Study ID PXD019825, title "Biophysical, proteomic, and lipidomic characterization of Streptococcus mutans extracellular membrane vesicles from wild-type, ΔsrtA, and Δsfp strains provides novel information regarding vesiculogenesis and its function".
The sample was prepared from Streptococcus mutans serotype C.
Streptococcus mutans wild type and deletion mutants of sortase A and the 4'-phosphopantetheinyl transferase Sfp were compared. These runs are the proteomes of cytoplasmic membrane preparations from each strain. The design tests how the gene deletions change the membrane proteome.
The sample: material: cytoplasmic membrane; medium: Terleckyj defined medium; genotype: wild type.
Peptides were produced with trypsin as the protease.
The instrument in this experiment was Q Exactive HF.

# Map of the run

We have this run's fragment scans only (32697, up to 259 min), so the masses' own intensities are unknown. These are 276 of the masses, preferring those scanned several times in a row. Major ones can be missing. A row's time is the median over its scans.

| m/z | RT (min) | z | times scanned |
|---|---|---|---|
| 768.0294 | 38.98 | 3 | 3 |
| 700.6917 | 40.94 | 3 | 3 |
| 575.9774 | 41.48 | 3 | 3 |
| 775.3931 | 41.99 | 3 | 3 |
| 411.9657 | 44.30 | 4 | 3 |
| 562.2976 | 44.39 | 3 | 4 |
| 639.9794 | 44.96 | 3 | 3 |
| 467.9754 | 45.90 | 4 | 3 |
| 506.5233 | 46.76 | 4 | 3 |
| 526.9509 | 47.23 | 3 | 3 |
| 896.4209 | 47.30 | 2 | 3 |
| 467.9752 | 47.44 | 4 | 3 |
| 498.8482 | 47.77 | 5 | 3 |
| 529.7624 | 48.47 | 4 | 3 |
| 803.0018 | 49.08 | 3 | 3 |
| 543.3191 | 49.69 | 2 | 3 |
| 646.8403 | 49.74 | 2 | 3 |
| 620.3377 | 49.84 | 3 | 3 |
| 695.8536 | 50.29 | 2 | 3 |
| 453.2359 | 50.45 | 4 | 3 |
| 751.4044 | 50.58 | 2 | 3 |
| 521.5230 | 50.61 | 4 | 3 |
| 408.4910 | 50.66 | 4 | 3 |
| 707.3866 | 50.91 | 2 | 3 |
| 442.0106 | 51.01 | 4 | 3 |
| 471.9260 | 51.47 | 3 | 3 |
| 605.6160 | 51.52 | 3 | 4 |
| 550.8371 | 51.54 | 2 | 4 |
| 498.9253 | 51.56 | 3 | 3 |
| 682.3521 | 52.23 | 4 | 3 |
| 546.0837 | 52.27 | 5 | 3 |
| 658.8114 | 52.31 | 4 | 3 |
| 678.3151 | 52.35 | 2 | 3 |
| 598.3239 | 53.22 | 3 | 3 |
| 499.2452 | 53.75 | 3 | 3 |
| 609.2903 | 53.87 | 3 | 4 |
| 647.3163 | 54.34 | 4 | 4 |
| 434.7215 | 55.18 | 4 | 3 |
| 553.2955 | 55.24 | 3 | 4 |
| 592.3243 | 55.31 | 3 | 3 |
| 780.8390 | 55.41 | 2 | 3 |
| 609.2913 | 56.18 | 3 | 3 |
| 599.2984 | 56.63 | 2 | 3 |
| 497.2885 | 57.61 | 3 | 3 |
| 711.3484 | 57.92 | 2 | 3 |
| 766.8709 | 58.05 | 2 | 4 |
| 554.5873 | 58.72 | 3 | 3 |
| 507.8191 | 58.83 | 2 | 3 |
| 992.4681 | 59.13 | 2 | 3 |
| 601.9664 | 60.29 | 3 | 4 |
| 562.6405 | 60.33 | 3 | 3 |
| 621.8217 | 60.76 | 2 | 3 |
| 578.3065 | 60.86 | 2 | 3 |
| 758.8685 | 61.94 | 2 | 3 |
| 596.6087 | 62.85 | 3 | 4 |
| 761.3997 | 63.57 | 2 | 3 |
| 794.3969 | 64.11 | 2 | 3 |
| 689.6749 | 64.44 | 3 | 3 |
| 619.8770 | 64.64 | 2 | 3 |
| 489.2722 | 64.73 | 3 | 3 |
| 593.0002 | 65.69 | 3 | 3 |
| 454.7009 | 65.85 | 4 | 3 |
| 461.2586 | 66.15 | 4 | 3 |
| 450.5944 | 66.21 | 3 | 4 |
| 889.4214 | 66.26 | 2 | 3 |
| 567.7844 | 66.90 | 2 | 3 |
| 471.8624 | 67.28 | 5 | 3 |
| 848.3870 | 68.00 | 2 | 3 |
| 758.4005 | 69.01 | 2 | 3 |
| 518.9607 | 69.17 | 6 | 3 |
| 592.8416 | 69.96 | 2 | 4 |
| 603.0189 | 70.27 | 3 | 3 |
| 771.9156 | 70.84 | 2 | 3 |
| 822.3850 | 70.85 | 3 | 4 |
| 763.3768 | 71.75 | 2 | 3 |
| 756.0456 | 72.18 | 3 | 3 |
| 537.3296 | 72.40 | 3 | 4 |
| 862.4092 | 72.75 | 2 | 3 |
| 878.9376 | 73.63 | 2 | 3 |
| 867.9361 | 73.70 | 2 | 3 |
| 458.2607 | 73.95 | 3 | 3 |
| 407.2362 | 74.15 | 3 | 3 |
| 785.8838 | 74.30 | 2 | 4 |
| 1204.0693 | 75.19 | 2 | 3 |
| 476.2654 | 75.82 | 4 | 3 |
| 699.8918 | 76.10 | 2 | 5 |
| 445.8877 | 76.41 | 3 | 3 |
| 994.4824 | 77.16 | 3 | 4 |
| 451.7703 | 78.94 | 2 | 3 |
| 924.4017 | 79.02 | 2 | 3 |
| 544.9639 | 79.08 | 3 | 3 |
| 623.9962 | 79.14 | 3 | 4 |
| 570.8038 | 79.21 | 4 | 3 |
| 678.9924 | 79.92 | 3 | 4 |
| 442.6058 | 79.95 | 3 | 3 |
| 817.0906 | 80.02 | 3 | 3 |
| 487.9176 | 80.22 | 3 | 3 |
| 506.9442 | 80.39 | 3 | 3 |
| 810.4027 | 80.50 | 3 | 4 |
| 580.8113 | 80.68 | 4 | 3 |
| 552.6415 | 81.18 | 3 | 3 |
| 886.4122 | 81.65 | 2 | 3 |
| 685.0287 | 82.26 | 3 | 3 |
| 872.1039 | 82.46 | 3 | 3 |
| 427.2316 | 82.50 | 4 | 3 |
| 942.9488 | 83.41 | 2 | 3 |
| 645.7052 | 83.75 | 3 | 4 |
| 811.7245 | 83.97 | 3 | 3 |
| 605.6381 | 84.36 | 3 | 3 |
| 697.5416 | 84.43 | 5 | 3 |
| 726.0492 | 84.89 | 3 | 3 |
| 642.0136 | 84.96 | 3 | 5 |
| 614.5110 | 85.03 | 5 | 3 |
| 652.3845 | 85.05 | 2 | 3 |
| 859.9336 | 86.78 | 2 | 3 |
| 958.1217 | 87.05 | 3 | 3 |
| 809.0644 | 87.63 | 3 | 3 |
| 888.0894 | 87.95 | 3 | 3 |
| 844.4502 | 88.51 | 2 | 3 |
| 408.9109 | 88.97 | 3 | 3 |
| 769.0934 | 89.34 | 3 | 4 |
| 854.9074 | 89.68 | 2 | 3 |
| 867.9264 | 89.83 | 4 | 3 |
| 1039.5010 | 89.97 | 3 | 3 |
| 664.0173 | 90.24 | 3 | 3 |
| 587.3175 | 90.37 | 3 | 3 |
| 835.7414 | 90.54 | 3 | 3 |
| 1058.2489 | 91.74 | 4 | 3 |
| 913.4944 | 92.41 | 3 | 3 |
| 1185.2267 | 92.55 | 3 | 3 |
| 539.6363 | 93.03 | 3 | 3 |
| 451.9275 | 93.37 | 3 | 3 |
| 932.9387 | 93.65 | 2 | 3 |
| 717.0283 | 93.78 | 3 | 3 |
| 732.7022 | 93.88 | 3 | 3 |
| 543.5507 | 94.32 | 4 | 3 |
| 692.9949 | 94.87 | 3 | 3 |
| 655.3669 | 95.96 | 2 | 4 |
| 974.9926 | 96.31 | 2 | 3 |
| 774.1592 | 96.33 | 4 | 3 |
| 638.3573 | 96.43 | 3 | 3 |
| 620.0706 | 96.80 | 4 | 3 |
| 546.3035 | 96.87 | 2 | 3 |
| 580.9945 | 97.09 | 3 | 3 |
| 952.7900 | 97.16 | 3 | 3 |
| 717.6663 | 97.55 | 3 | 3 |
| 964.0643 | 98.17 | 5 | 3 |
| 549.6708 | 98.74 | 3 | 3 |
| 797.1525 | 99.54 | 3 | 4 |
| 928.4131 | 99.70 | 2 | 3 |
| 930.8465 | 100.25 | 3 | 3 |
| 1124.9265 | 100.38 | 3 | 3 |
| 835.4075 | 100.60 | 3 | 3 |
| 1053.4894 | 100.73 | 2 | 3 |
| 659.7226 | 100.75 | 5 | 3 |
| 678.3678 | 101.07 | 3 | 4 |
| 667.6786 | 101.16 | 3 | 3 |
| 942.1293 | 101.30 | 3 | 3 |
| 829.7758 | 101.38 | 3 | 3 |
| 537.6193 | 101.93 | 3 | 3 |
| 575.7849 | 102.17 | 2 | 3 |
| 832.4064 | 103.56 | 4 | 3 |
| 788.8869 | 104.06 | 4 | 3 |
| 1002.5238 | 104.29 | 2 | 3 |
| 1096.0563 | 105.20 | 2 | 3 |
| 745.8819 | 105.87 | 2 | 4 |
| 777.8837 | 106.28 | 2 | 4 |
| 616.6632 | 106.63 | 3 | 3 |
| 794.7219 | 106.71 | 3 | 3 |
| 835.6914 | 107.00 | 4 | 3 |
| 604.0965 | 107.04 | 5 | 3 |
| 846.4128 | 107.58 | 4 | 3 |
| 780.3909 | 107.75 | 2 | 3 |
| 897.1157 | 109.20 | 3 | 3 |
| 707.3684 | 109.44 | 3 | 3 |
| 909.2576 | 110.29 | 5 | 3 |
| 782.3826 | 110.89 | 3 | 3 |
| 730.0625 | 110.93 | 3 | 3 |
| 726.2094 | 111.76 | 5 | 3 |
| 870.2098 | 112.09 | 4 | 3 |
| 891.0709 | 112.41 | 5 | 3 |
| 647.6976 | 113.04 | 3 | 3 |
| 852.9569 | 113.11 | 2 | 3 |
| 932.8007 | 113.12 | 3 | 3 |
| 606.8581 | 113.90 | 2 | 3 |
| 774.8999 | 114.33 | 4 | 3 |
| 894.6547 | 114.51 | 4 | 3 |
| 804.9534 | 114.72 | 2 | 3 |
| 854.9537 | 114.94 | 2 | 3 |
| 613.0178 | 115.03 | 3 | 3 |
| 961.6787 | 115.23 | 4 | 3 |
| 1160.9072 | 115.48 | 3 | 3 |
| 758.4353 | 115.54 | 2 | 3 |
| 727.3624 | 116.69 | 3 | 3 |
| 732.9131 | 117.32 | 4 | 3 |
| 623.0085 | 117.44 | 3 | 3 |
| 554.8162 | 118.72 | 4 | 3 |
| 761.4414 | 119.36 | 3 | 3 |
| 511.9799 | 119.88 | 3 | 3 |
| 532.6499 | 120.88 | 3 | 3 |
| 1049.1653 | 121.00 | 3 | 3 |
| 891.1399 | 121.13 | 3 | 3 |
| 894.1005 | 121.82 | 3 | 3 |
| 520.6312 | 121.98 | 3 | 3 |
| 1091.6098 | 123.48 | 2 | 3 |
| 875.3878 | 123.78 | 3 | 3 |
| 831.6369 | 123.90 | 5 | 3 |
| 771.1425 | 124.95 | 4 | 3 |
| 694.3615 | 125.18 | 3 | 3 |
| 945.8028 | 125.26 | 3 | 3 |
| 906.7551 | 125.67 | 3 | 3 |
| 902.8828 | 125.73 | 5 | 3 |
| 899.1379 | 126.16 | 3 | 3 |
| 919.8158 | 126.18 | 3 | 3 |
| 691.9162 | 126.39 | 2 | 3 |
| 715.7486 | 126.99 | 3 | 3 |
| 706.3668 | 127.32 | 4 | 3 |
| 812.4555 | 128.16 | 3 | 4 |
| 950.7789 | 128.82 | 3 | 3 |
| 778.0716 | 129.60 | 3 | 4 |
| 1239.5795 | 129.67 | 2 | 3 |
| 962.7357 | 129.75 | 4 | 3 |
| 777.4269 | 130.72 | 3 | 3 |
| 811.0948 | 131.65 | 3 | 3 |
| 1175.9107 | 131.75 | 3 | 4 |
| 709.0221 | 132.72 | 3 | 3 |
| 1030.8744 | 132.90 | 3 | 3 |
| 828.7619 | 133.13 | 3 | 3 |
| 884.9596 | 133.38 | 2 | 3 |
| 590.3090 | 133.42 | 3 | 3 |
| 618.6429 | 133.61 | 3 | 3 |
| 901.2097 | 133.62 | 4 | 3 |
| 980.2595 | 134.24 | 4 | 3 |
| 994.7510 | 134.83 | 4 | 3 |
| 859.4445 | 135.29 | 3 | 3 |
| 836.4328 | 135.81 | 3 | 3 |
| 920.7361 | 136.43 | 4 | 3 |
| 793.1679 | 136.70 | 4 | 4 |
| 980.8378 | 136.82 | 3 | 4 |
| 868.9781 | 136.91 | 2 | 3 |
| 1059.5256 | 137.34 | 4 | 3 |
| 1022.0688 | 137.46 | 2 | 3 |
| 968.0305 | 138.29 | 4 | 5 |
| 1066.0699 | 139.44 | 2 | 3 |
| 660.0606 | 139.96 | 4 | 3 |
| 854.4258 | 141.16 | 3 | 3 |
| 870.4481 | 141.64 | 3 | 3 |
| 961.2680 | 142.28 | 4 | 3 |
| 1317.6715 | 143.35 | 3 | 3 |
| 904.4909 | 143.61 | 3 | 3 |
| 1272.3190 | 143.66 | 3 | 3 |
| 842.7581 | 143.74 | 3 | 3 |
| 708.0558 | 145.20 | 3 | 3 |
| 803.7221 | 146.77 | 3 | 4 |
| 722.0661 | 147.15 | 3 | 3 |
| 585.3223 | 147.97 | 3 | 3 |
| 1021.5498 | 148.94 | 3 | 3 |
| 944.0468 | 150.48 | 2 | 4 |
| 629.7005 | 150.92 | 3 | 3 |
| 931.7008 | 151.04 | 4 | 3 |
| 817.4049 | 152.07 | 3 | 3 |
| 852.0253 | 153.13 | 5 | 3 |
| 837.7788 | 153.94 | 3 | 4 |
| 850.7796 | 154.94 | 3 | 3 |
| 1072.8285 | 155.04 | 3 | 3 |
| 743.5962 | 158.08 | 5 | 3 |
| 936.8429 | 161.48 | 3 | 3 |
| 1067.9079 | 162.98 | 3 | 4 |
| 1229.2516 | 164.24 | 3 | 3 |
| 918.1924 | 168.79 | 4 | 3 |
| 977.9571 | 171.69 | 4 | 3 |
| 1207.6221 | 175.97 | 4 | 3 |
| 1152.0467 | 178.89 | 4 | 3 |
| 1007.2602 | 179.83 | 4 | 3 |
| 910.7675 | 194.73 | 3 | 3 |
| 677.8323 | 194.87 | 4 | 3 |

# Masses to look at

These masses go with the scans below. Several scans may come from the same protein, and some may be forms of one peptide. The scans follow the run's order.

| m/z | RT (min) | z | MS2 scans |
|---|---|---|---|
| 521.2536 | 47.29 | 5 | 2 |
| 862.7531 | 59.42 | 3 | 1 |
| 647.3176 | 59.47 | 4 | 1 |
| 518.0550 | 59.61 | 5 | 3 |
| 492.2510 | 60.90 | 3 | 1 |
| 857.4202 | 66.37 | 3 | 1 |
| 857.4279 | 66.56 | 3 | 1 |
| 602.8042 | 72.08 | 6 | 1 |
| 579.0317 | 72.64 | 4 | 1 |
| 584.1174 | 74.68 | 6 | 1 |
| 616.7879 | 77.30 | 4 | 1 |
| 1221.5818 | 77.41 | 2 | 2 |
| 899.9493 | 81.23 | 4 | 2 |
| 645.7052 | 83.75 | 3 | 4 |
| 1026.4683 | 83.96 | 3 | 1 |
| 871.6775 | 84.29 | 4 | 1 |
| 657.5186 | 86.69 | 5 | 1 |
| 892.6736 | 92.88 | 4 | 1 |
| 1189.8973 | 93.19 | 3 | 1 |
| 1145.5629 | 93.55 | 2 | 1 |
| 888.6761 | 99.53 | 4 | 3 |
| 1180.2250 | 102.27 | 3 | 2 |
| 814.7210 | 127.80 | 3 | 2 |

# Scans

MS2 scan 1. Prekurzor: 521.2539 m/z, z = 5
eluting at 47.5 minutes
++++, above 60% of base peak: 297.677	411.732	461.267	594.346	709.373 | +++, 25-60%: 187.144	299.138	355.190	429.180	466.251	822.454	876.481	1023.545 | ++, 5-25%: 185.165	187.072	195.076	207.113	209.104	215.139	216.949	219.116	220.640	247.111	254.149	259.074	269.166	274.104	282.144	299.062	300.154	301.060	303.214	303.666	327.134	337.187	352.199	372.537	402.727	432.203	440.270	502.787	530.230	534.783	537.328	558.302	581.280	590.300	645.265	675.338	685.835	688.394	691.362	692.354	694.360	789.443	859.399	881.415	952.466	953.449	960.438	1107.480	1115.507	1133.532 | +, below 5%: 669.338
Ions assigned: 303.21 -> y2, 440.27 -> y3, 220.64 -> y3(2+), 537.33 -> y4, 269.17 -> y4(2+), 594.35 -> y5, 297.68 -> y5(2+), 709.37 -> y6, 355.19 -> y6(2+), 822.45 -> y7, 411.73 -> y7(2+), 461.27 -> y8(2+), 534.78 -> y9(2+), 187.07 -> b2, 300.15 -> b3, 1133.53 -> b10, 691.36 -> y6-H2O, 402.73 -> y7-H2O(2+), 502.79 -> y9-CH4SO(2+), 590.30 -> y10-NH3(2+), 282.14 -> b3-H2O, 429.18 -> b4-H2O, 530.23 -> b5-H2O, 881.42 -> b8-H2O, 187.14 -> internal-TI-CO, 209.10 -> internal-HA, 215.14 -> internal-TI, 219.12 -> internal-M[Oxidation]V-CO, 247.11 -> internal-M[Oxidation]V, 274.10 -> internal-TGD, 352.20 -> internal-TIH
Best match: EGLM[Oxidation]TTIHAYTGDQM[Oxidation]VLDGPHRK (99%)
From: Glyceraldehyde-3-phosphate dehydrogenase (gapC, Q8DVV3)

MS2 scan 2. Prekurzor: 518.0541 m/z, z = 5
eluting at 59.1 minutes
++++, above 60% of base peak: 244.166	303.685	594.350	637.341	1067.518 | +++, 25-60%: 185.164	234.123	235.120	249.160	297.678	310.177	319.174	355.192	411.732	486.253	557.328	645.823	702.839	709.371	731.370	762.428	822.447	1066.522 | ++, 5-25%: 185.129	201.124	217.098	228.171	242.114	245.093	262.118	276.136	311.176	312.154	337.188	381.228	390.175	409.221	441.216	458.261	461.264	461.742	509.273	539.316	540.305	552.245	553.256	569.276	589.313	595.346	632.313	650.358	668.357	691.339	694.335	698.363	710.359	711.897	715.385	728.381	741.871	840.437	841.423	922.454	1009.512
Ions assigned: 594.35 -> y5, 297.68 -> y5(2+), 709.37 -> y6, 355.19 -> y6(2+), 822.45 -> y7, 411.73 -> y7(2+), 461.26 -> y8(2+), 441.22 -> b8-H2O(2+)
Best match: EGLM[Oxidation]TTIHAYTGDQMVLDGPHRK (35%); alternatively EGLMTTIHAYTGDQM[Oxidation]VLDGPHRK (20%)
From: Glyceraldehyde-3-phosphate dehydrogenase (gapC, Q8DVV3), if the peptide is right

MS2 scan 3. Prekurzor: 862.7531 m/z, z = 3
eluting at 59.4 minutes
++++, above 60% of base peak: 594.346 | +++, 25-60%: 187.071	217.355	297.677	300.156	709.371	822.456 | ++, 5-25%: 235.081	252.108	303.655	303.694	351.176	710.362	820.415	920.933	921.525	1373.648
Relative to scan 1, this peptide measures about 16.00 Da lighter. Recurring here: that scan's b2, b3, y5, y5(2+), y6 and y7.
Ions assigned: 594.35 -> y5, 297.68 -> y5(2+), 709.37 -> y6, 822.46 -> y7, 921.53 -> y8, 920.93 -> y16(2+), 187.07 -> b2, 300.16 -> b3
Best match: EGLMTTIHAYTGDQM[Oxidation]VLDGPHRK (70%); alternatively EGLM[Oxidation]TTIHAYTGDQMVLDGPHRK (20%)
From: Glyceraldehyde-3-phosphate dehydrogenase (gapC, Q8DVV3)

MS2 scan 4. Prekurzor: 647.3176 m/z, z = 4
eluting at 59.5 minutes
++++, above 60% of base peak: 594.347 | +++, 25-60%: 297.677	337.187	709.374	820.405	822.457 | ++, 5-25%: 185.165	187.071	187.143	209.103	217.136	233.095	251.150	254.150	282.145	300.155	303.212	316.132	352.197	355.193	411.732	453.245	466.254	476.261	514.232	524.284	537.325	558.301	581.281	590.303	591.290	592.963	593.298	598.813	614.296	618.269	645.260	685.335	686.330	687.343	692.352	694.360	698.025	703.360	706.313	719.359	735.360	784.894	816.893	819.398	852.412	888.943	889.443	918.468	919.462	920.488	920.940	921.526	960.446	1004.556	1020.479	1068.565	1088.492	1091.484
Compared with scan 1, this peptide measures about 15.99 Da lighter. Shared peaks include that scan's y2, y4, y5, y5(2+), y6, y6(2+), y7 and y7(2+).
Ions assigned: 303.21 -> y2, 537.33 -> y4, 594.35 -> y5, 297.68 -> y5(2+), 709.37 -> y6, 355.19 -> y6(2+), 822.46 -> y7, 411.73 -> y7(2+), 921.53 -> y8, 1068.57 -> y9, 598.81 -> y10(2+), 735.36 -> y13(2+), 816.89 -> y14(2+), 852.41 -> y15(2+), 920.94 -> y16(2+), 614.30 -> y16(3+), 719.36 -> y19(3+), 187.07 -> b2, 300.16 -> b3, 692.35 -> y6-NH3, 1004.56 -> y9-CH4SO, 590.30 -> y10-NH3(2+), 703.36 -> y13-CH4SO(2+), 784.89 -> y14-CH4SO(2+), 888.94 -> y16-CH4SO(2+), 282.15 -> b3-H2O, 514.23 -> b5-H2O, 209.10 -> internal-HA, 233.10 -> internal-MT, 251.15 -> internal-IH, 352.20 -> internal-TIH, 453.25 -> internal-TTIH, 889.44 -> y16-CH4SO(2+) iso1
Best match: EGLMTTIHAYTGDQM[Oxidation]VLDGPHRK (99%)
From: Glyceraldehyde-3-phosphate dehydrogenase (gapC, Q8DVV3)
Likely interfering peptide: EANKPYSGTAVIDDFGPR, charge 3, m/z 646.32; its peaks: 476.26 -> y4, 591.29 -> y5, 706.31 -> y6, 819.40 -> y7, 918.47 -> y8

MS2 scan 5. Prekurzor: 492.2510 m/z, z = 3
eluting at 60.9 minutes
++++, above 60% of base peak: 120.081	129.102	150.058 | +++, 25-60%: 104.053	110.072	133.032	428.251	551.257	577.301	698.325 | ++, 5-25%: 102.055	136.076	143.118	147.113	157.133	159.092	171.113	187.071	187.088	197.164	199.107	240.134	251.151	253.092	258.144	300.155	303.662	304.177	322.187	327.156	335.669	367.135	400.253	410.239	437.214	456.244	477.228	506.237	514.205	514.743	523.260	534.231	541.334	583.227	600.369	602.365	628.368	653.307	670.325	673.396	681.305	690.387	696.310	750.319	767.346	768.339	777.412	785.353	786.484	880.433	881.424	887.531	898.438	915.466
Ions assigned: 150.06 -> y1, 577.30 -> y5, 690.39 -> y6, 777.41 -> y7, 322.19 -> b3, 437.21 -> b4, 551.26 -> b5, 698.33 -> b6, 785.35 -> b7, 898.44 -> b8, 304.18 -> b3-H2O, 534.23 -> b5-NH3, 681.31 -> b6-NH3, 767.35 -> b7-H2O, 880.43 -> b8-H2O, 157.13 -> a2, 523.26 -> a5, 143.12 -> internal-GL-CO, 171.11 -> internal-GL, 187.07 -> internal-EG, 240.13 -> internal-KE-H2O, 251.15 -> internal-LH, 253.09 -> internal-HD, 258.14 -> internal-KE, 300.16 -> internal-EGL, 367.14 -> internal-HDN, 428.25 -> internal-IKEG, 514.21 -> internal-HDNF, 102.06 -> imm E, 104.05 -> imm M, 110.07 -> imm H, 120.08 -> imm F
Best match: ALHDNFSIKEGLM (99%)
From: Glyceraldehyde-3-phosphate dehydrogenase (gapC, Q8DVV3)

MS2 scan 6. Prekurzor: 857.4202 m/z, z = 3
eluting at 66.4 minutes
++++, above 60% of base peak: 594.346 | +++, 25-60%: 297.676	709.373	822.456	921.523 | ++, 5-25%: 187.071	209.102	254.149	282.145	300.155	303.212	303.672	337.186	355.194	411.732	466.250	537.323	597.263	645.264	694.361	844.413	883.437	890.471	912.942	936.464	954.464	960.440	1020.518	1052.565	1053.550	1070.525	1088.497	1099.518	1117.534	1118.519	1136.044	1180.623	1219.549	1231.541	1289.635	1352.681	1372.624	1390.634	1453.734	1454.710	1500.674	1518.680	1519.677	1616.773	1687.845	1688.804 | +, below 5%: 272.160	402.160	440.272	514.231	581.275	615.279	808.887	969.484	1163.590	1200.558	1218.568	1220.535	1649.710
Against scan 4, this peptide measures about 16.00 Da lighter. Shared peaks include that scan's y4, y5, y5(2+), y6, y6(2+), y7, y7(2+) and y8. Shifted by that mass, divided by the ion's charge: scan 4's y9 to 1052.57, y14(2+) to 808.89, y15(2+) to 844.41, y16(2+) to 912.94.
Ions assigned: 303.21 -> y2, 440.27 -> y3, 537.32 -> y4, 594.35 -> y5, 297.68 -> y5(2+), 709.37 -> y6, 355.19 -> y6(2+), 822.46 -> y7, 411.73 -> y7(2+), 921.52 -> y8, 1052.57 -> y9, 1180.62 -> y10, 1352.68 -> y12, 1453.73 -> y13, 1616.77 -> y14, 808.89 -> y14(2+), 844.41 -> y15(2+), 912.94 -> y16(2+), 969.48 -> y17(2+), 1070.53 -> y19(2+), 1136.04 -> y20(2+), 187.07 -> b2, 300.16 -> b3, 883.44 -> b8, 954.46 -> b9, 1117.53 -> b10, 1218.57 -> b11, 1390.63 -> b13, 1518.68 -> b14, 1649.71 -> b15, 1163.59 -> y10-NH3, 282.15 -> b3-H2O, 514.23 -> b5-H2O, 615.28 -> b6-H2O, 936.46 -> b9-H2O, 1099.52 -> b10-H2O, 1200.56 -> b11-H2O, 1372.62 -> b13-H2O, 1500.67 -> b14-H2O, 272.16 -> a3, 209.10 -> internal-HA, 402.16 -> internal-TGDQ, 1519.68 -> b14 iso1
Best match: EGLMTTIHAYTGDQMVLDGPHRK (99%)
From: Glyceraldehyde-3-phosphate dehydrogenase (gapC, Q8DVV3)

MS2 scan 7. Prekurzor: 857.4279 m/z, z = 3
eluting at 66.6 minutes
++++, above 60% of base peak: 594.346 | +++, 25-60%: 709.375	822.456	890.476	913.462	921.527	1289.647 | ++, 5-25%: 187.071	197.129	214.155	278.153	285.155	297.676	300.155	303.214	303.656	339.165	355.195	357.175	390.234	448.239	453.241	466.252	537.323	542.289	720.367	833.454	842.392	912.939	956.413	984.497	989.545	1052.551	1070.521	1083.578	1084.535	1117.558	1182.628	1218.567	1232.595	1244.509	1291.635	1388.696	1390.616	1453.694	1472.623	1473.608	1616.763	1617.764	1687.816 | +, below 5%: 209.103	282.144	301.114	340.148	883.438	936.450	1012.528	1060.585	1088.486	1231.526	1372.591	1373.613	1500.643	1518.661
Same precursor as scan 6 and at about the same time. Recurring here: that scan's y6, y6(2+), y7, y8, y9, y14, y16(2+) and y19(2+).
Ions assigned: 303.21 -> y2, 537.32 -> y4, 594.35 -> y5, 297.68 -> y5(2+), 709.38 -> y6, 355.20 -> y6(2+), 822.46 -> y7, 921.53 -> y8, 1052.55 -> y9, 1453.69 -> y13, 1616.76 -> y14, 1687.82 -> y15, 912.94 -> y16(2+), 1070.52 -> y19(2+), 187.07 -> b2, 300.16 -> b3, 883.44 -> b8, 1218.57 -> b11, 1390.62 -> b13, 1518.66 -> b14, 282.14 -> b3-H2O, 936.45 -> b9-H2O, 209.10 -> internal-HA, 301.11 -> internal-GDQ, 448.24 -> internal-GPHR, 453.24 -> internal-TTIH, 1617.76 -> y14 iso1
Best match: EGLMTTIHAYTGDQMVLDGPHRK (90%)
From: Glyceraldehyde-3-phosphate dehydrogenase (gapC, Q8DVV3)

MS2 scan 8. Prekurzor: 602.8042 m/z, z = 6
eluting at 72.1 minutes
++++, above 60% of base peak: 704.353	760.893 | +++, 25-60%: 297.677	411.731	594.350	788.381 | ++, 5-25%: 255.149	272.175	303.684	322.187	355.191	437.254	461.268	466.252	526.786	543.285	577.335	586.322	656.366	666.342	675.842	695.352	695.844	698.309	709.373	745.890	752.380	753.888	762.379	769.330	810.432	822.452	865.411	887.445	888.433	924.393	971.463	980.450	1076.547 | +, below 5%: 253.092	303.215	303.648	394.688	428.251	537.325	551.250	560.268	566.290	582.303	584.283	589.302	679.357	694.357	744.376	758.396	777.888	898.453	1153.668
Compared with scan 1, the neutral mass is about 1009.55 Da heavier. Shared peaks include that scan's y4, y5, y5(2+), y6, y6(2+), y7, y7(2+) and y8(2+).
Ions assigned: 303.22 -> y2, 537.33 -> y4, 594.35 -> y5, 297.68 -> y5(2+), 709.37 -> y6, 355.19 -> y6(2+), 822.45 -> y7, 411.73 -> y7(2+), 461.27 -> y8(2+), 526.79 -> y9(2+), 322.19 -> b3, 551.25 -> b5, 898.45 -> b8, 582.30 -> y10-NH3(2+), 428.25 -> internal-IKEG
Best match: ALHDNFSIKEGLM[Oxidation]TTIHAYTGDQMVLDGPHRK (75%); alternatively ALHDNFSIKEGLMTTIHAYTGDQM[Oxidation]VLDGPHRK (15%)
From: Glyceraldehyde-3-phosphate dehydrogenase (gapC, Q8DVV3)

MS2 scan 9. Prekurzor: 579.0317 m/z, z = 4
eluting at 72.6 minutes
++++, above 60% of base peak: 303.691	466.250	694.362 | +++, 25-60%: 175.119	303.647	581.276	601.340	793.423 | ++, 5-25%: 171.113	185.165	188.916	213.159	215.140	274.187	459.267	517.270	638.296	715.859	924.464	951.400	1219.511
Ions assigned: 175.12 -> y1, 466.25 -> y4, 581.28 -> y5, 694.36 -> y6, 793.42 -> y7, 924.46 -> y8, 171.11 -> b2, 185.17 -> internal-VL-CO, 213.16 -> internal-VL, 215.14 -> internal-TI
Best match: GLMTTIHAYTGDQMVLDGPHR (90%)
From: Glyceraldehyde-3-phosphate dehydrogenase (gapC, Q8DVV3)

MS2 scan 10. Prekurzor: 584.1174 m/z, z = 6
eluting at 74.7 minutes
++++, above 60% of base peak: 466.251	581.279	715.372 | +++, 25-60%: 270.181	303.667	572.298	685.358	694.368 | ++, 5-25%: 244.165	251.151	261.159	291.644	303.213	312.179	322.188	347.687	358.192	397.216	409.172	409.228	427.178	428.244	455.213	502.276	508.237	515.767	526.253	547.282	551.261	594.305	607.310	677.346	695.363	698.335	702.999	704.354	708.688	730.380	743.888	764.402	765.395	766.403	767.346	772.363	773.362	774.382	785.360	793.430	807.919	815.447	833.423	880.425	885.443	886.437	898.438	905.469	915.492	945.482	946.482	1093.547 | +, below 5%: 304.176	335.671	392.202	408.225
Relative to scan 9, the neutral mass is about 1186.56 Da heavier. Recurring here: that scan's y4, y5, y6 and y7.
Ions assigned: 312.18 -> y2, 409.23 -> y3, 466.25 -> y4, 581.28 -> y5, 694.37 -> y6, 347.69 -> y6(2+), 793.43 -> y7, 397.22 -> y7(2+), 322.19 -> b3, 551.26 -> b5, 698.34 -> b6, 785.36 -> b7, 898.44 -> b8, 392.20 -> y3-NH3, 677.35 -> y6-NH3, 526.25 -> y9-NH3(2+), 304.18 -> b3-H2O, 767.35 -> b7-H2O, 880.43 -> b8-H2O, 885.44 -> b16-H2O(2+)
Best match: ALHDNFSIKEGLM[Oxidation]TTIHAYTGDQM[Oxidation]VLDGPHR (90%)
From: Glyceraldehyde-3-phosphate dehydrogenase (gapC, Q8DVV3)

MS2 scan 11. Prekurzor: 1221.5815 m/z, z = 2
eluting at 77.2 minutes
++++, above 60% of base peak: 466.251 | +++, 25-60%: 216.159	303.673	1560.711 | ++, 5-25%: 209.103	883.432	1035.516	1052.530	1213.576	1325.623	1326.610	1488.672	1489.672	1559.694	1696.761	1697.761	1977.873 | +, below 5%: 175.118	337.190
Relative to scan 6, this peptide measures about 128.09 Da lighter. Shared peaks include scan 6's b8. Moved by the same mass: scan 6's y2 to 175.12 (y1 here), y5 to 466.25 (y4 here), y10 to 1052.53 (y9 here), y13 to 1325.62 (y12 here).
Ions assigned: 175.12 -> y1, 466.25 -> y4, 1052.53 -> y9, 1325.62 -> y12, 883.43 -> b8, 209.10 -> internal-HA
Best match: EGLMTTIHAYTGDQMVLDGPHR (90%)
From: Glyceraldehyde-3-phosphate dehydrogenase (gapC, Q8DVV3)

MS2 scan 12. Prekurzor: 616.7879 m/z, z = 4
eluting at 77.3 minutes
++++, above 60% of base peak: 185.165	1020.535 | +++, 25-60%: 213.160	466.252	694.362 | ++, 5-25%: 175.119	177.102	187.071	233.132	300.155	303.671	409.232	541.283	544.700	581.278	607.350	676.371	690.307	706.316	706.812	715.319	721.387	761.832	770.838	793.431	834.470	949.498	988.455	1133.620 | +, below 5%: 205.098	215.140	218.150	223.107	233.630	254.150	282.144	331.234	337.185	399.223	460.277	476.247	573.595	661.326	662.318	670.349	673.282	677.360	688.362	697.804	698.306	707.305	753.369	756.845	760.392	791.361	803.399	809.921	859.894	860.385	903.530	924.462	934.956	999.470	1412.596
Relative to scan 6, this peptide measures about 106.12 Da lighter. Shared peaks include scan 6's b2 and b3. Moved by the same mass, divided by the ion's charge: scan 6's y15(2+) to 791.36 (y14(2+) here), y16(2+) to 859.89 (y15(2+) here).
Ions assigned: 175.12 -> y1, 409.23 -> y3, 466.25 -> y4, 233.63 -> y4(2+), 581.28 -> y5, 694.36 -> y6, 793.43 -> y7, 791.36 -> y14(2+), 859.89 -> y15(2+), 573.60 -> y15(3+), 187.07 -> b2, 300.16 -> b3, 706.81 -> b13(2+), 770.84 -> b14(2+), 282.14 -> b3-H2O, 697.80 -> b13-H2O(2+), 761.83 -> b14-H2O(2+), 698.31 -> b13-H2O(2+) iso1
Best match: EGLMTTIHAYTGDQMVLDGPHR plus a sodium ion in place of a proton (+21.982 Da), site not determined (90%)
From: Glyceraldehyde-3-phosphate dehydrogenase (gapC, Q8DVV3)

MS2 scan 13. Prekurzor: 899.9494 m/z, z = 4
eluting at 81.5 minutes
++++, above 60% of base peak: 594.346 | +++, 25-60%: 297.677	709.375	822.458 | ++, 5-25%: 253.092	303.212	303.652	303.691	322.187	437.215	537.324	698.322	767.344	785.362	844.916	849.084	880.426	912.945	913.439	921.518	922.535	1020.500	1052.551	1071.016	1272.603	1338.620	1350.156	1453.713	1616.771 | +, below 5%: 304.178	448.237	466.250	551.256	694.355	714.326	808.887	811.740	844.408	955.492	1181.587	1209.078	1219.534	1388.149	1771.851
Ions assigned: 303.21 -> y2, 537.32 -> y4, 594.35 -> y5, 297.68 -> y5(2+), 709.38 -> y6, 822.46 -> y7, 921.52 -> y8, 1052.55 -> y9, 1453.71 -> y13, 1616.77 -> y14, 808.89 -> y14(2+), 844.41 -> y15(2+), 912.95 -> y16(2+), 322.19 -> b3, 437.22 -> b4, 551.26 -> b5, 698.32 -> b6, 785.36 -> b7, 1272.60 -> b23(2+), 1020.50 -> b28(3+), 304.18 -> b3-H2O, 767.34 -> b7-H2O, 880.43 -> b8-H2O, 253.09 -> internal-HD, 448.24 -> internal-GPHR, 844.92 -> y15(2+) iso1, 913.44 -> y16(2+) iso1
Best match: ALHDNFSIKEGLMTTIHAYTGDQMVLDGPHRK picked at isotope +1 (30%)
From: Glyceraldehyde-3-phosphate dehydrogenase (gapC, Q8DVV3), if the peptide is right

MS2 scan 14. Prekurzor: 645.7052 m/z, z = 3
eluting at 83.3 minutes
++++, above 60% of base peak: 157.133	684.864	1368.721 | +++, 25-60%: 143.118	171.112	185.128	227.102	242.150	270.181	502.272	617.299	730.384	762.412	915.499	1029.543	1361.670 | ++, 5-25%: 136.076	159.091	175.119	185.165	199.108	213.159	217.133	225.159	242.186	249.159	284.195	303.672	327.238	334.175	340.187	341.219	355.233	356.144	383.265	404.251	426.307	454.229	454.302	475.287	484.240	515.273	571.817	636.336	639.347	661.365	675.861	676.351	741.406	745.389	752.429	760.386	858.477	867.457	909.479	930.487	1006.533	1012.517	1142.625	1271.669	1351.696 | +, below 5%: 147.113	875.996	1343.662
Ions assigned: 175.12 -> y1, 502.27 -> y5, 617.30 -> y6, 730.38 -> y7, 858.48 -> y8, 915.50 -> y9, 1029.54 -> y10, 515.27 -> y10(2+), 1142.63 -> y11, 571.82 -> y11(2+), 1271.67 -> y12, 636.34 -> y12(2+), 1368.72 -> y13, 684.86 -> y13(2+), 741.41 -> y14(2+), 876.00 -> y17(2+), 185.13 -> b2, 242.15 -> b3, 355.23 -> b4, 454.30 -> b5, 1012.52 -> y10-NH3, 1351.70 -> y13-NH3, 675.86 -> y13-H2O(2+), 676.35 -> y13-NH3(2+), 157.13 -> a2, 327.24 -> a4, 426.31 -> a5, 143.12 -> internal-IG-CO, 171.11 -> internal-IG, 185.17 -> internal-LV-CO, 199.11 -> internal-PE-CO, 213.16 -> internal-LV, 227.10 -> internal-PE, 242.19 -> internal-KL, 270.18 -> internal-GLV, 284.20 -> internal-IGL, 340.19 -> internal-IPE, 383.27 -> internal-IGLV, 454.23 -> internal-PELN, 639.35 -> internal-PELNGK
Best match: AIGLVIPELNGKLDGAAQR (99%)
From: Glyceraldehyde-3-phosphate dehydrogenase (gapC, Q8DVV3)

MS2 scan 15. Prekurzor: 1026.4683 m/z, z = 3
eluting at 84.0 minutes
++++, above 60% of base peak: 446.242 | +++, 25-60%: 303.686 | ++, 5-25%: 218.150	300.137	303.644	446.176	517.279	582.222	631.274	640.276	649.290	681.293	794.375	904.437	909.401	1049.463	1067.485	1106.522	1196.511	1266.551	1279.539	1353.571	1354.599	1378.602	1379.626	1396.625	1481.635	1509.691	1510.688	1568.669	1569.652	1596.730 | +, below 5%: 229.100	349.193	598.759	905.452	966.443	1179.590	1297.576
Ions assigned: 218.15 -> y2, 349.19 -> y3, 446.24 -> y4, 517.28 -> y5, 904.44 -> y8, 1106.52 -> y10, 1266.55 -> y11, 1353.57 -> y12, 1481.64 -> y14, 1568.67 -> y15, 582.22 -> b5, 681.29 -> b6, 794.38 -> b7, 909.40 -> b8, 966.44 -> b9, 1067.49 -> b10, 1196.51 -> b11, 598.76 -> b11(2+), 1297.58 -> b12, 649.29 -> b12(2+), 1396.63 -> b13, 1509.69 -> b14, 1596.73 -> b15, 1049.46 -> b10-H2O, 1279.54 -> b12-H2O, 640.28 -> b12-H2O(2+), 1378.60 -> b13-H2O, 1379.63 -> b13-NH3, 229.10 -> internal-PM, 300.14 -> internal-APM, 1510.69 -> b14 iso1
Best match: NTNHDVLDGTETVISGASC[Carbamidomethyl]TTNC[Carbamidomethyl]LAPMAK (99%)
From: Glyceraldehyde-3-phosphate dehydrogenase (gapC, Q8DVV3)

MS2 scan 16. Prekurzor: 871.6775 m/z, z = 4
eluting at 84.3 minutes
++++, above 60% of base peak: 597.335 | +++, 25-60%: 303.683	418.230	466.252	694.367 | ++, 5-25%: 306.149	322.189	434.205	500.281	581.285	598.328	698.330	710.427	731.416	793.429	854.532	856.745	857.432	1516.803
Ions assigned: 466.25 -> y4, 581.29 -> y5, 694.37 -> y6, 793.43 -> y7, 322.19 -> b3, 698.33 -> b6
Best match: ALHDNFSIKEGLM[Oxidation]TTIHAYTGDQMVLDGPHR (40%); alternatively ALHDNFSIKEGLMTTIHAYTGDQM[Oxidation]VLDGPHR (15%)
From: Glyceraldehyde-3-phosphate dehydrogenase (gapC, Q8DVV3), if the peptide is right

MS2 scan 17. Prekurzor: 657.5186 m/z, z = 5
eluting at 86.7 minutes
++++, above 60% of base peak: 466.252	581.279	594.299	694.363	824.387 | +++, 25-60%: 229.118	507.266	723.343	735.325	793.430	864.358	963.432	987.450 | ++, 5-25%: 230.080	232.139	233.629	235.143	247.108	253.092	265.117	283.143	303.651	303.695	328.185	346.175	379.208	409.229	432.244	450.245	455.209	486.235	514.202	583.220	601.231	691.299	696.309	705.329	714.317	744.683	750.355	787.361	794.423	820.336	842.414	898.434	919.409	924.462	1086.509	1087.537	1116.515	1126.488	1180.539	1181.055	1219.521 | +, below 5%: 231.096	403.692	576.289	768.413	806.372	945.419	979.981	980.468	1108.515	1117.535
Relative to scan 9, this peptide measures about 970.46 Da heavier. Shared peaks include that scan's y4, y5, y6, y7 and y8.
Ions assigned: 409.23 -> y3, 466.25 -> y4, 233.63 -> y4(2+), 581.28 -> y5, 694.36 -> y6, 793.43 -> y7, 924.46 -> y8, 253.09 -> b2, 514.20 -> b4, 601.23 -> b5, 714.32 -> b6, 842.41 -> b7, 486.24 -> b8(2+), 898.43 -> b16(2+), 979.98 -> b17(2+), 1116.52 -> b20(2+), 744.68 -> b20(3+), 1180.54 -> b21(2+), 787.36 -> b21(3+), 583.22 -> b5-H2O, 696.31 -> b6-H2O, 328.19 -> internal-VLD
Best match: HDNFSIKEGLMTTIHAYTGDQMVLDGPHR (99%)
From: Glyceraldehyde-3-phosphate dehydrogenase (gapC, Q8DVV3)

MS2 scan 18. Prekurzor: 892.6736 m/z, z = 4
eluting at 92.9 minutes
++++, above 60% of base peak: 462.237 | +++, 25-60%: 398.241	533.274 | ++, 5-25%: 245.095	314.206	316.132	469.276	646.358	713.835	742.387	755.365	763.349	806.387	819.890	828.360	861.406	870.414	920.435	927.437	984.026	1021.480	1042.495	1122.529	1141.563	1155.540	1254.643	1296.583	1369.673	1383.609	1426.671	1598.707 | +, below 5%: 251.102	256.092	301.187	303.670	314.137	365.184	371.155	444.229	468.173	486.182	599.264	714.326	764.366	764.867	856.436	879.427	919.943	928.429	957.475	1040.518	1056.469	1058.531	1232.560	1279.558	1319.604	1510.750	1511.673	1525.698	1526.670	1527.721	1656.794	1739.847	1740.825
Ions assigned: 365.18 -> y3, 462.24 -> y4, 533.27 -> y5, 646.36 -> y6, 806.39 -> y7, 920.44 -> y8, 1021.48 -> y9, 1122.53 -> y10, 1296.58 -> y11, 1383.61 -> y12, 1511.67 -> y14, 1598.71 -> y15, 314.21 -> b3, 1042.50 -> b9, 1141.56 -> b10, 1254.64 -> b11, 1369.67 -> b12, 1426.67 -> b13, 1527.72 -> b14, 764.37 -> b14(2+), 1656.79 -> b15, 879.43 -> b16(2+), 301.19 -> y3-CH4SO, 398.24 -> y4-CH4SO, 444.23 -> y4-H2O, 469.28 -> y5-CH4SO, 742.39 -> y7-CH4SO, 856.44 -> y8-CH4SO, 957.48 -> y9-CH4SO, 1058.53 -> y10-CH4SO, 1279.56 -> y11-NH3, 1319.60 -> y12-CH4SO, 755.37 -> b14-H2O(2+), 819.89 -> b15-H2O(2+), 1739.85 -> b16-H2O, 1740.83 -> b16-NH3, 870.41 -> b16-H2O(2+), 919.94 -> b17-H2O(2+), 245.10 -> internal-PM[Oxidation], 316.13 -> internal-APM[Oxidation], 764.87 -> b14(2+) iso1
Best match: TIVFNTNHDVLDGTETVISGASC[Propionamide]TTNC[Carbamidomethyl]LAPM[Oxidation]AK (90%)
From: Glyceraldehyde-3-phosphate dehydrogenase (gapC, Q8DVV3)

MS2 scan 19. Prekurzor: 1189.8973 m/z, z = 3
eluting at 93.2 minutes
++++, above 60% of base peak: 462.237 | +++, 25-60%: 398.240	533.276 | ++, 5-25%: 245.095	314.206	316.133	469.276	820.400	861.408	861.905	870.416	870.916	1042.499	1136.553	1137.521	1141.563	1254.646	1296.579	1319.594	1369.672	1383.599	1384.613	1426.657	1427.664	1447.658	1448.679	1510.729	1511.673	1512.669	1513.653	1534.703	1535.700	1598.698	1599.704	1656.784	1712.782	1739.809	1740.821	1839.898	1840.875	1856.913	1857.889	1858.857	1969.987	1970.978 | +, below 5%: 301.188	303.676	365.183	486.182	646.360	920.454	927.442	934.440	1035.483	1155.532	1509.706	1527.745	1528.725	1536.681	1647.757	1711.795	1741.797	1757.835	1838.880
The same neutral mass as scan 18, in a different charge state and at about the same time. A modification may sit on another residue here, which would move the fragments between the two sites. Shared peaks include that scan's y3, y4, y5, y6, y11, y12, y14 and y15.
Ions assigned: 365.18 -> y3, 462.24 -> y4, 533.28 -> y5, 646.36 -> y6, 820.40 -> y7, 934.44 -> y8, 1035.48 -> y9, 1136.55 -> y10, 1296.58 -> y11, 1383.60 -> y12, 1511.67 -> y14, 1598.70 -> y15, 1711.80 -> y16, 314.21 -> b3, 1042.50 -> b9, 1141.56 -> b10, 1254.65 -> b11, 1369.67 -> b12, 1527.75 -> b14, 1656.78 -> b15, 1757.84 -> b16, 1856.91 -> b17, 1969.99 -> b18, 301.19 -> y3-CH4SO, 398.24 -> y4-CH4SO, 469.28 -> y5-CH4SO, 1447.66 -> y14-CH4SO, 1534.70 -> y15-CH4SO, 1510.73 -> b14-NH3, 1739.81 -> b16-H2O, 1740.82 -> b16-NH3, 870.42 -> b16-H2O(2+), 870.92 -> b16-NH3(2+), 1838.88 -> b17-H2O, 1839.90 -> b17-NH3, 920.45 -> b17-NH3(2+), 245.10 -> internal-PM[Oxidation], 316.13 -> internal-APM[Oxidation], 1384.61 -> y12 iso1, 1512.67 -> y14 iso1, 1535.70 -> y15-CH4SO iso1, 1599.70 -> y15 iso1, 1970.98 -> b18 iso1
Best match: TIVFNTNHDVLDGTETVISGASC[Carbamidomethyl]TTNC[Propionamide]LAPM[Oxidation]AK (75%)
From: Glyceraldehyde-3-phosphate dehydrogenase (gapC, Q8DVV3), if the peptide is right

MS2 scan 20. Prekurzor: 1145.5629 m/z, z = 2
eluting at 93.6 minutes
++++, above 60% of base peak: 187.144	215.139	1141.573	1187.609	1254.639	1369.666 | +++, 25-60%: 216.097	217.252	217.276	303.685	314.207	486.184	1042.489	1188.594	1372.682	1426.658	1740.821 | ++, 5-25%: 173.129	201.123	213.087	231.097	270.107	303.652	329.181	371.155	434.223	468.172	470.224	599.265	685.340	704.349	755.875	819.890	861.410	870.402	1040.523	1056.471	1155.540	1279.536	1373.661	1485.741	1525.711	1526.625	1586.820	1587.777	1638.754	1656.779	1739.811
Against scan 18, the neutral mass is about 1277.55 Da lighter. Shared peaks include that scan's b3, b9, b10, b11, b12 and b15.
Ions assigned: 434.22 -> y5, 215.14 -> b2, 314.21 -> b3, 1042.49 -> b9, 1141.57 -> b10, 1254.64 -> b11, 1369.67 -> b12, 685.34 -> b12(2+), 1656.78 -> b15, 216.10 -> y3-H2O, 1638.75 -> b15-H2O, 819.89 -> b15-H2O(2+), 1739.81 -> b16-H2O, 1740.82 -> b16-NH3, 870.40 -> b16-H2O(2+), 187.14 -> a2, 173.13 -> internal-TV-CO, 201.12 -> internal-TV, 213.09 -> internal-TE-H2O, 231.10 -> internal-TE, 329.18 -> internal-ISGA
Best match: TIVFNTNHDVLDGTETVISGAS (90%)
From: Glyceraldehyde-3-phosphate dehydrogenase (gapC, Q8DVV3)

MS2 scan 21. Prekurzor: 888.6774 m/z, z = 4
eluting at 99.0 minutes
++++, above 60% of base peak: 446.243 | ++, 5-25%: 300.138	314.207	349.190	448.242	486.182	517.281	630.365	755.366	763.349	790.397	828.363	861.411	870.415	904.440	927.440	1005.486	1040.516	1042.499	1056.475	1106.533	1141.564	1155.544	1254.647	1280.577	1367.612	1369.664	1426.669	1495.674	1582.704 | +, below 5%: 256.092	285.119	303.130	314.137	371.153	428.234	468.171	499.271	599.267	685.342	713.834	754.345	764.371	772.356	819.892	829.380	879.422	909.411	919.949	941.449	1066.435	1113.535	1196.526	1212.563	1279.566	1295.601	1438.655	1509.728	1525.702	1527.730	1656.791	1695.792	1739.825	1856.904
Relative to scan 18, the neutral mass is about 15.98 Da lighter. The peaks in common include that scan's b9, b10, b11, b12, b14, b14(2+), b15 and b16(2+). Moved by the same mass: scan 18's y3 to 349.19, y4 to 446.24, y5 to 517.28, y6 to 630.37, y8 to 904.44.
Ions assigned: 349.19 -> y3, 446.24 -> y4, 517.28 -> y5, 630.37 -> y6, 904.44 -> y8, 1005.49 -> y9, 1106.53 -> y10, 1280.58 -> y11, 1367.61 -> y12, 1438.66 -> y13, 1495.67 -> y14, 1582.70 -> y15, 1695.79 -> y16, 314.21 -> b3, 1042.50 -> b9, 1141.56 -> b10, 1254.65 -> b11, 1369.66 -> b12, 685.34 -> b12(2+), 1527.73 -> b14, 764.37 -> b14(2+), 1656.79 -> b15, 879.42 -> b16(2+), 1856.90 -> b17, 428.23 -> y4-H2O, 1509.73 -> b14-H2O, 755.37 -> b14-H2O(2+), 819.89 -> b15-H2O(2+), 1739.83 -> b16-H2O, 870.42 -> b16-H2O(2+), 919.95 -> b17-H2O(2+), 300.14 -> internal-APM, 303.13 -> internal-SGAS
Best match: TIVFNTNHDVLDGTETVISGASC[Propionamide]TTNC[Carbamidomethyl]LAPMAK (90%)
From: Glyceraldehyde-3-phosphate dehydrogenase (gapC, Q8DVV3)

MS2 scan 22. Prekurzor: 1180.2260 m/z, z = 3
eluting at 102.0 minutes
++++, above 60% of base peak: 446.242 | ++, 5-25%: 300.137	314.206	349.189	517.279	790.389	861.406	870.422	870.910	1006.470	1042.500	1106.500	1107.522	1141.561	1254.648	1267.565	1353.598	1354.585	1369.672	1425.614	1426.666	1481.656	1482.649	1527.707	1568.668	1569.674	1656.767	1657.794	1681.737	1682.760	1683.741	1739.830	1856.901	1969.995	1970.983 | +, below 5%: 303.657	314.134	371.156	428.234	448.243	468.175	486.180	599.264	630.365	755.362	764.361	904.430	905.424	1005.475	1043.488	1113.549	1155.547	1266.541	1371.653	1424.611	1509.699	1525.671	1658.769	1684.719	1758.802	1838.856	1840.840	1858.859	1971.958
Compared with scan 21, this peptide measures about 13.02 Da lighter. The peaks in common include that scan's b12, b14(2+), b15, b17, y3, y4, y5 and y6. Shifted by that mass: that scan's y11 to 1267.57, y12 to 1354.59, y13 to 1425.61, y14 to 1482.65, y15 to 1569.67.
Ions assigned: 349.19 -> y3, 446.24 -> y4, 517.28 -> y5, 630.37 -> y6, 790.39 -> y7, 905.42 -> y8, 1006.47 -> y9, 1107.52 -> y10, 1267.57 -> y11, 1354.59 -> y12, 1425.61 -> y13, 1482.65 -> y14, 1569.67 -> y15, 1682.76 -> y16, 314.21 -> b3, 1042.50 -> b9, 1141.56 -> b10, 1254.65 -> b11, 1369.67 -> b12, 764.36 -> b14(2+), 1656.77 -> b15, 1856.90 -> b17, 1970.00 -> b18, 428.23 -> y4-H2O, 755.36 -> b14-H2O(2+), 1739.83 -> b16-H2O, 870.42 -> b16-H2O(2+), 870.91 -> b16-NH3(2+), 1838.86 -> b17-H2O, 300.14 -> internal-APM, 1970.98 -> b18 iso1
Best match: TIVFNTNHDVLDGTETVISGASC[Carbamidomethyl]TTN[Deamidated]C[Carbamidomethyl]LAPMAK (98%)
From: Glyceraldehyde-3-phosphate dehydrogenase (gapC, Q8DVV3)

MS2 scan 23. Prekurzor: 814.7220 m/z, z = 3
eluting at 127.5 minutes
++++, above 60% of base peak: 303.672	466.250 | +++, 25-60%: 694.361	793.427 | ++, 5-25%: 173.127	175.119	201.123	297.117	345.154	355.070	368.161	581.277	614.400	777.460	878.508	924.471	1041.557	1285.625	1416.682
Relative to scan 12, this peptide measures about 21.98 Da lighter. Recurring here: that scan's y1, y4, y5, y6 and y7.
Ions assigned: 175.12 -> y1, 466.25 -> y4, 581.28 -> y5, 694.36 -> y6, 793.43 -> y7, 924.47 -> y8
Best match: EGLMTTIHAYTGDQMVLDGPHR (90%)
From: Glyceraldehyde-3-phosphate dehydrogenase (gapC, Q8DVV3)

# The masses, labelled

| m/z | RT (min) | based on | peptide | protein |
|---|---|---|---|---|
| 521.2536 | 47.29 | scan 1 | EGLM[Oxidation]TTIHAYTGDQM[Oxidation]VLDGPHRK | gapC |
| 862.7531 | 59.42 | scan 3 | EGLMTTIHAYTGDQM[Oxidation]VLDGPHRK (site uncertain) | gapC |
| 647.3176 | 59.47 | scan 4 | EGLMTTIHAYTGDQM[Oxidation]VLDGPHRK | gapC |
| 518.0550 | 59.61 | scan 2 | EGLM[Oxidation]TTIHAYTGDQMVLDGPHRK (only a guess) | gapC, if the peptide is right |
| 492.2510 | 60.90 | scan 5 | ALHDNFSIKEGLM | gapC |
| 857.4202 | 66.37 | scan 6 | EGLMTTIHAYTGDQMVLDGPHRK | gapC |
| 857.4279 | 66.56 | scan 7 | EGLMTTIHAYTGDQMVLDGPHRK | gapC |
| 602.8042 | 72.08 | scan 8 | ALHDNFSIKEGLM[Oxidation]TTIHAYTGDQMVLDGPHRK (site uncertain) | gapC |
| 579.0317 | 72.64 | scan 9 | GLMTTIHAYTGDQMVLDGPHR | gapC |
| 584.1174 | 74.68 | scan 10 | ALHDNFSIKEGLM[Oxidation]TTIHAYTGDQM[Oxidation]VLDGPHR | gapC |
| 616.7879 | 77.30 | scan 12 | EGLMTTIHAYTGDQMVLDGPHR with a sodium ion in place of a proton (+21.982 Da); the site is not settled | gapC |
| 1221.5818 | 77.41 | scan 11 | EGLMTTIHAYTGDQMVLDGPHR | gapC |
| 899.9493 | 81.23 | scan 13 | ALHDNFSIKEGLMTTIHAYTGDQMVLDGPHRK picked at isotope +1 (only a guess) | gapC, if the peptide is right |
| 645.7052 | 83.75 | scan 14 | AIGLVIPELNGKLDGAAQR | gapC |
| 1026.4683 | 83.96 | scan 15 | NTNHDVLDGTETVISGASC[Carbamidomethyl]TTNC[Carbamidomethyl]LAPMAK | gapC |
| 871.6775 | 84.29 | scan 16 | ALHDNFSIKEGLM[Oxidation]TTIHAYTGDQMVLDGPHR (only a guess) | gapC, if the peptide is right |
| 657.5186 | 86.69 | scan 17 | HDNFSIKEGLMTTIHAYTGDQMVLDGPHR | gapC |
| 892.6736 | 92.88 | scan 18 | TIVFNTNHDVLDGTETVISGASC[Propionamide]TTNC[Carbamidomethyl]LAPM[Oxidation]AK | gapC |
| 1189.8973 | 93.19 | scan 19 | TIVFNTNHDVLDGTETVISGASC[Carbamidomethyl]TTNC[Propionamide]LAPM[Oxidation]AK (uncertain) | gapC, if the peptide is right |
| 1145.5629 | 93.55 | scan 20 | TIVFNTNHDVLDGTETVISGAS | gapC |
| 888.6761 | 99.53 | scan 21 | TIVFNTNHDVLDGTETVISGASC[Propionamide]TTNC[Carbamidomethyl]LAPMAK | gapC |
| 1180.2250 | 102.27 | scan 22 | TIVFNTNHDVLDGTETVISGASC[Carbamidomethyl]TTN[Deamidated]C[Carbamidomethyl]LAPMAK | gapC |
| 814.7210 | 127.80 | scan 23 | EGLMTTIHAYTGDQMVLDGPHR | gapC |

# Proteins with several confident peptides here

- Scans 1, 3, 4, 5, 6, 7, 8, 9, 10, 11, 12, 14, 15, 17, 18, 20, 21, 22 and 23: 11 peptides of Glyceraldehyde-3-phosphate dehydrogenase (gapC, Q8DVV3). These scans cover residues 131-195 and 218-236 of its 337 residues. Scans 2, 13, 16 and 19 may belong here too.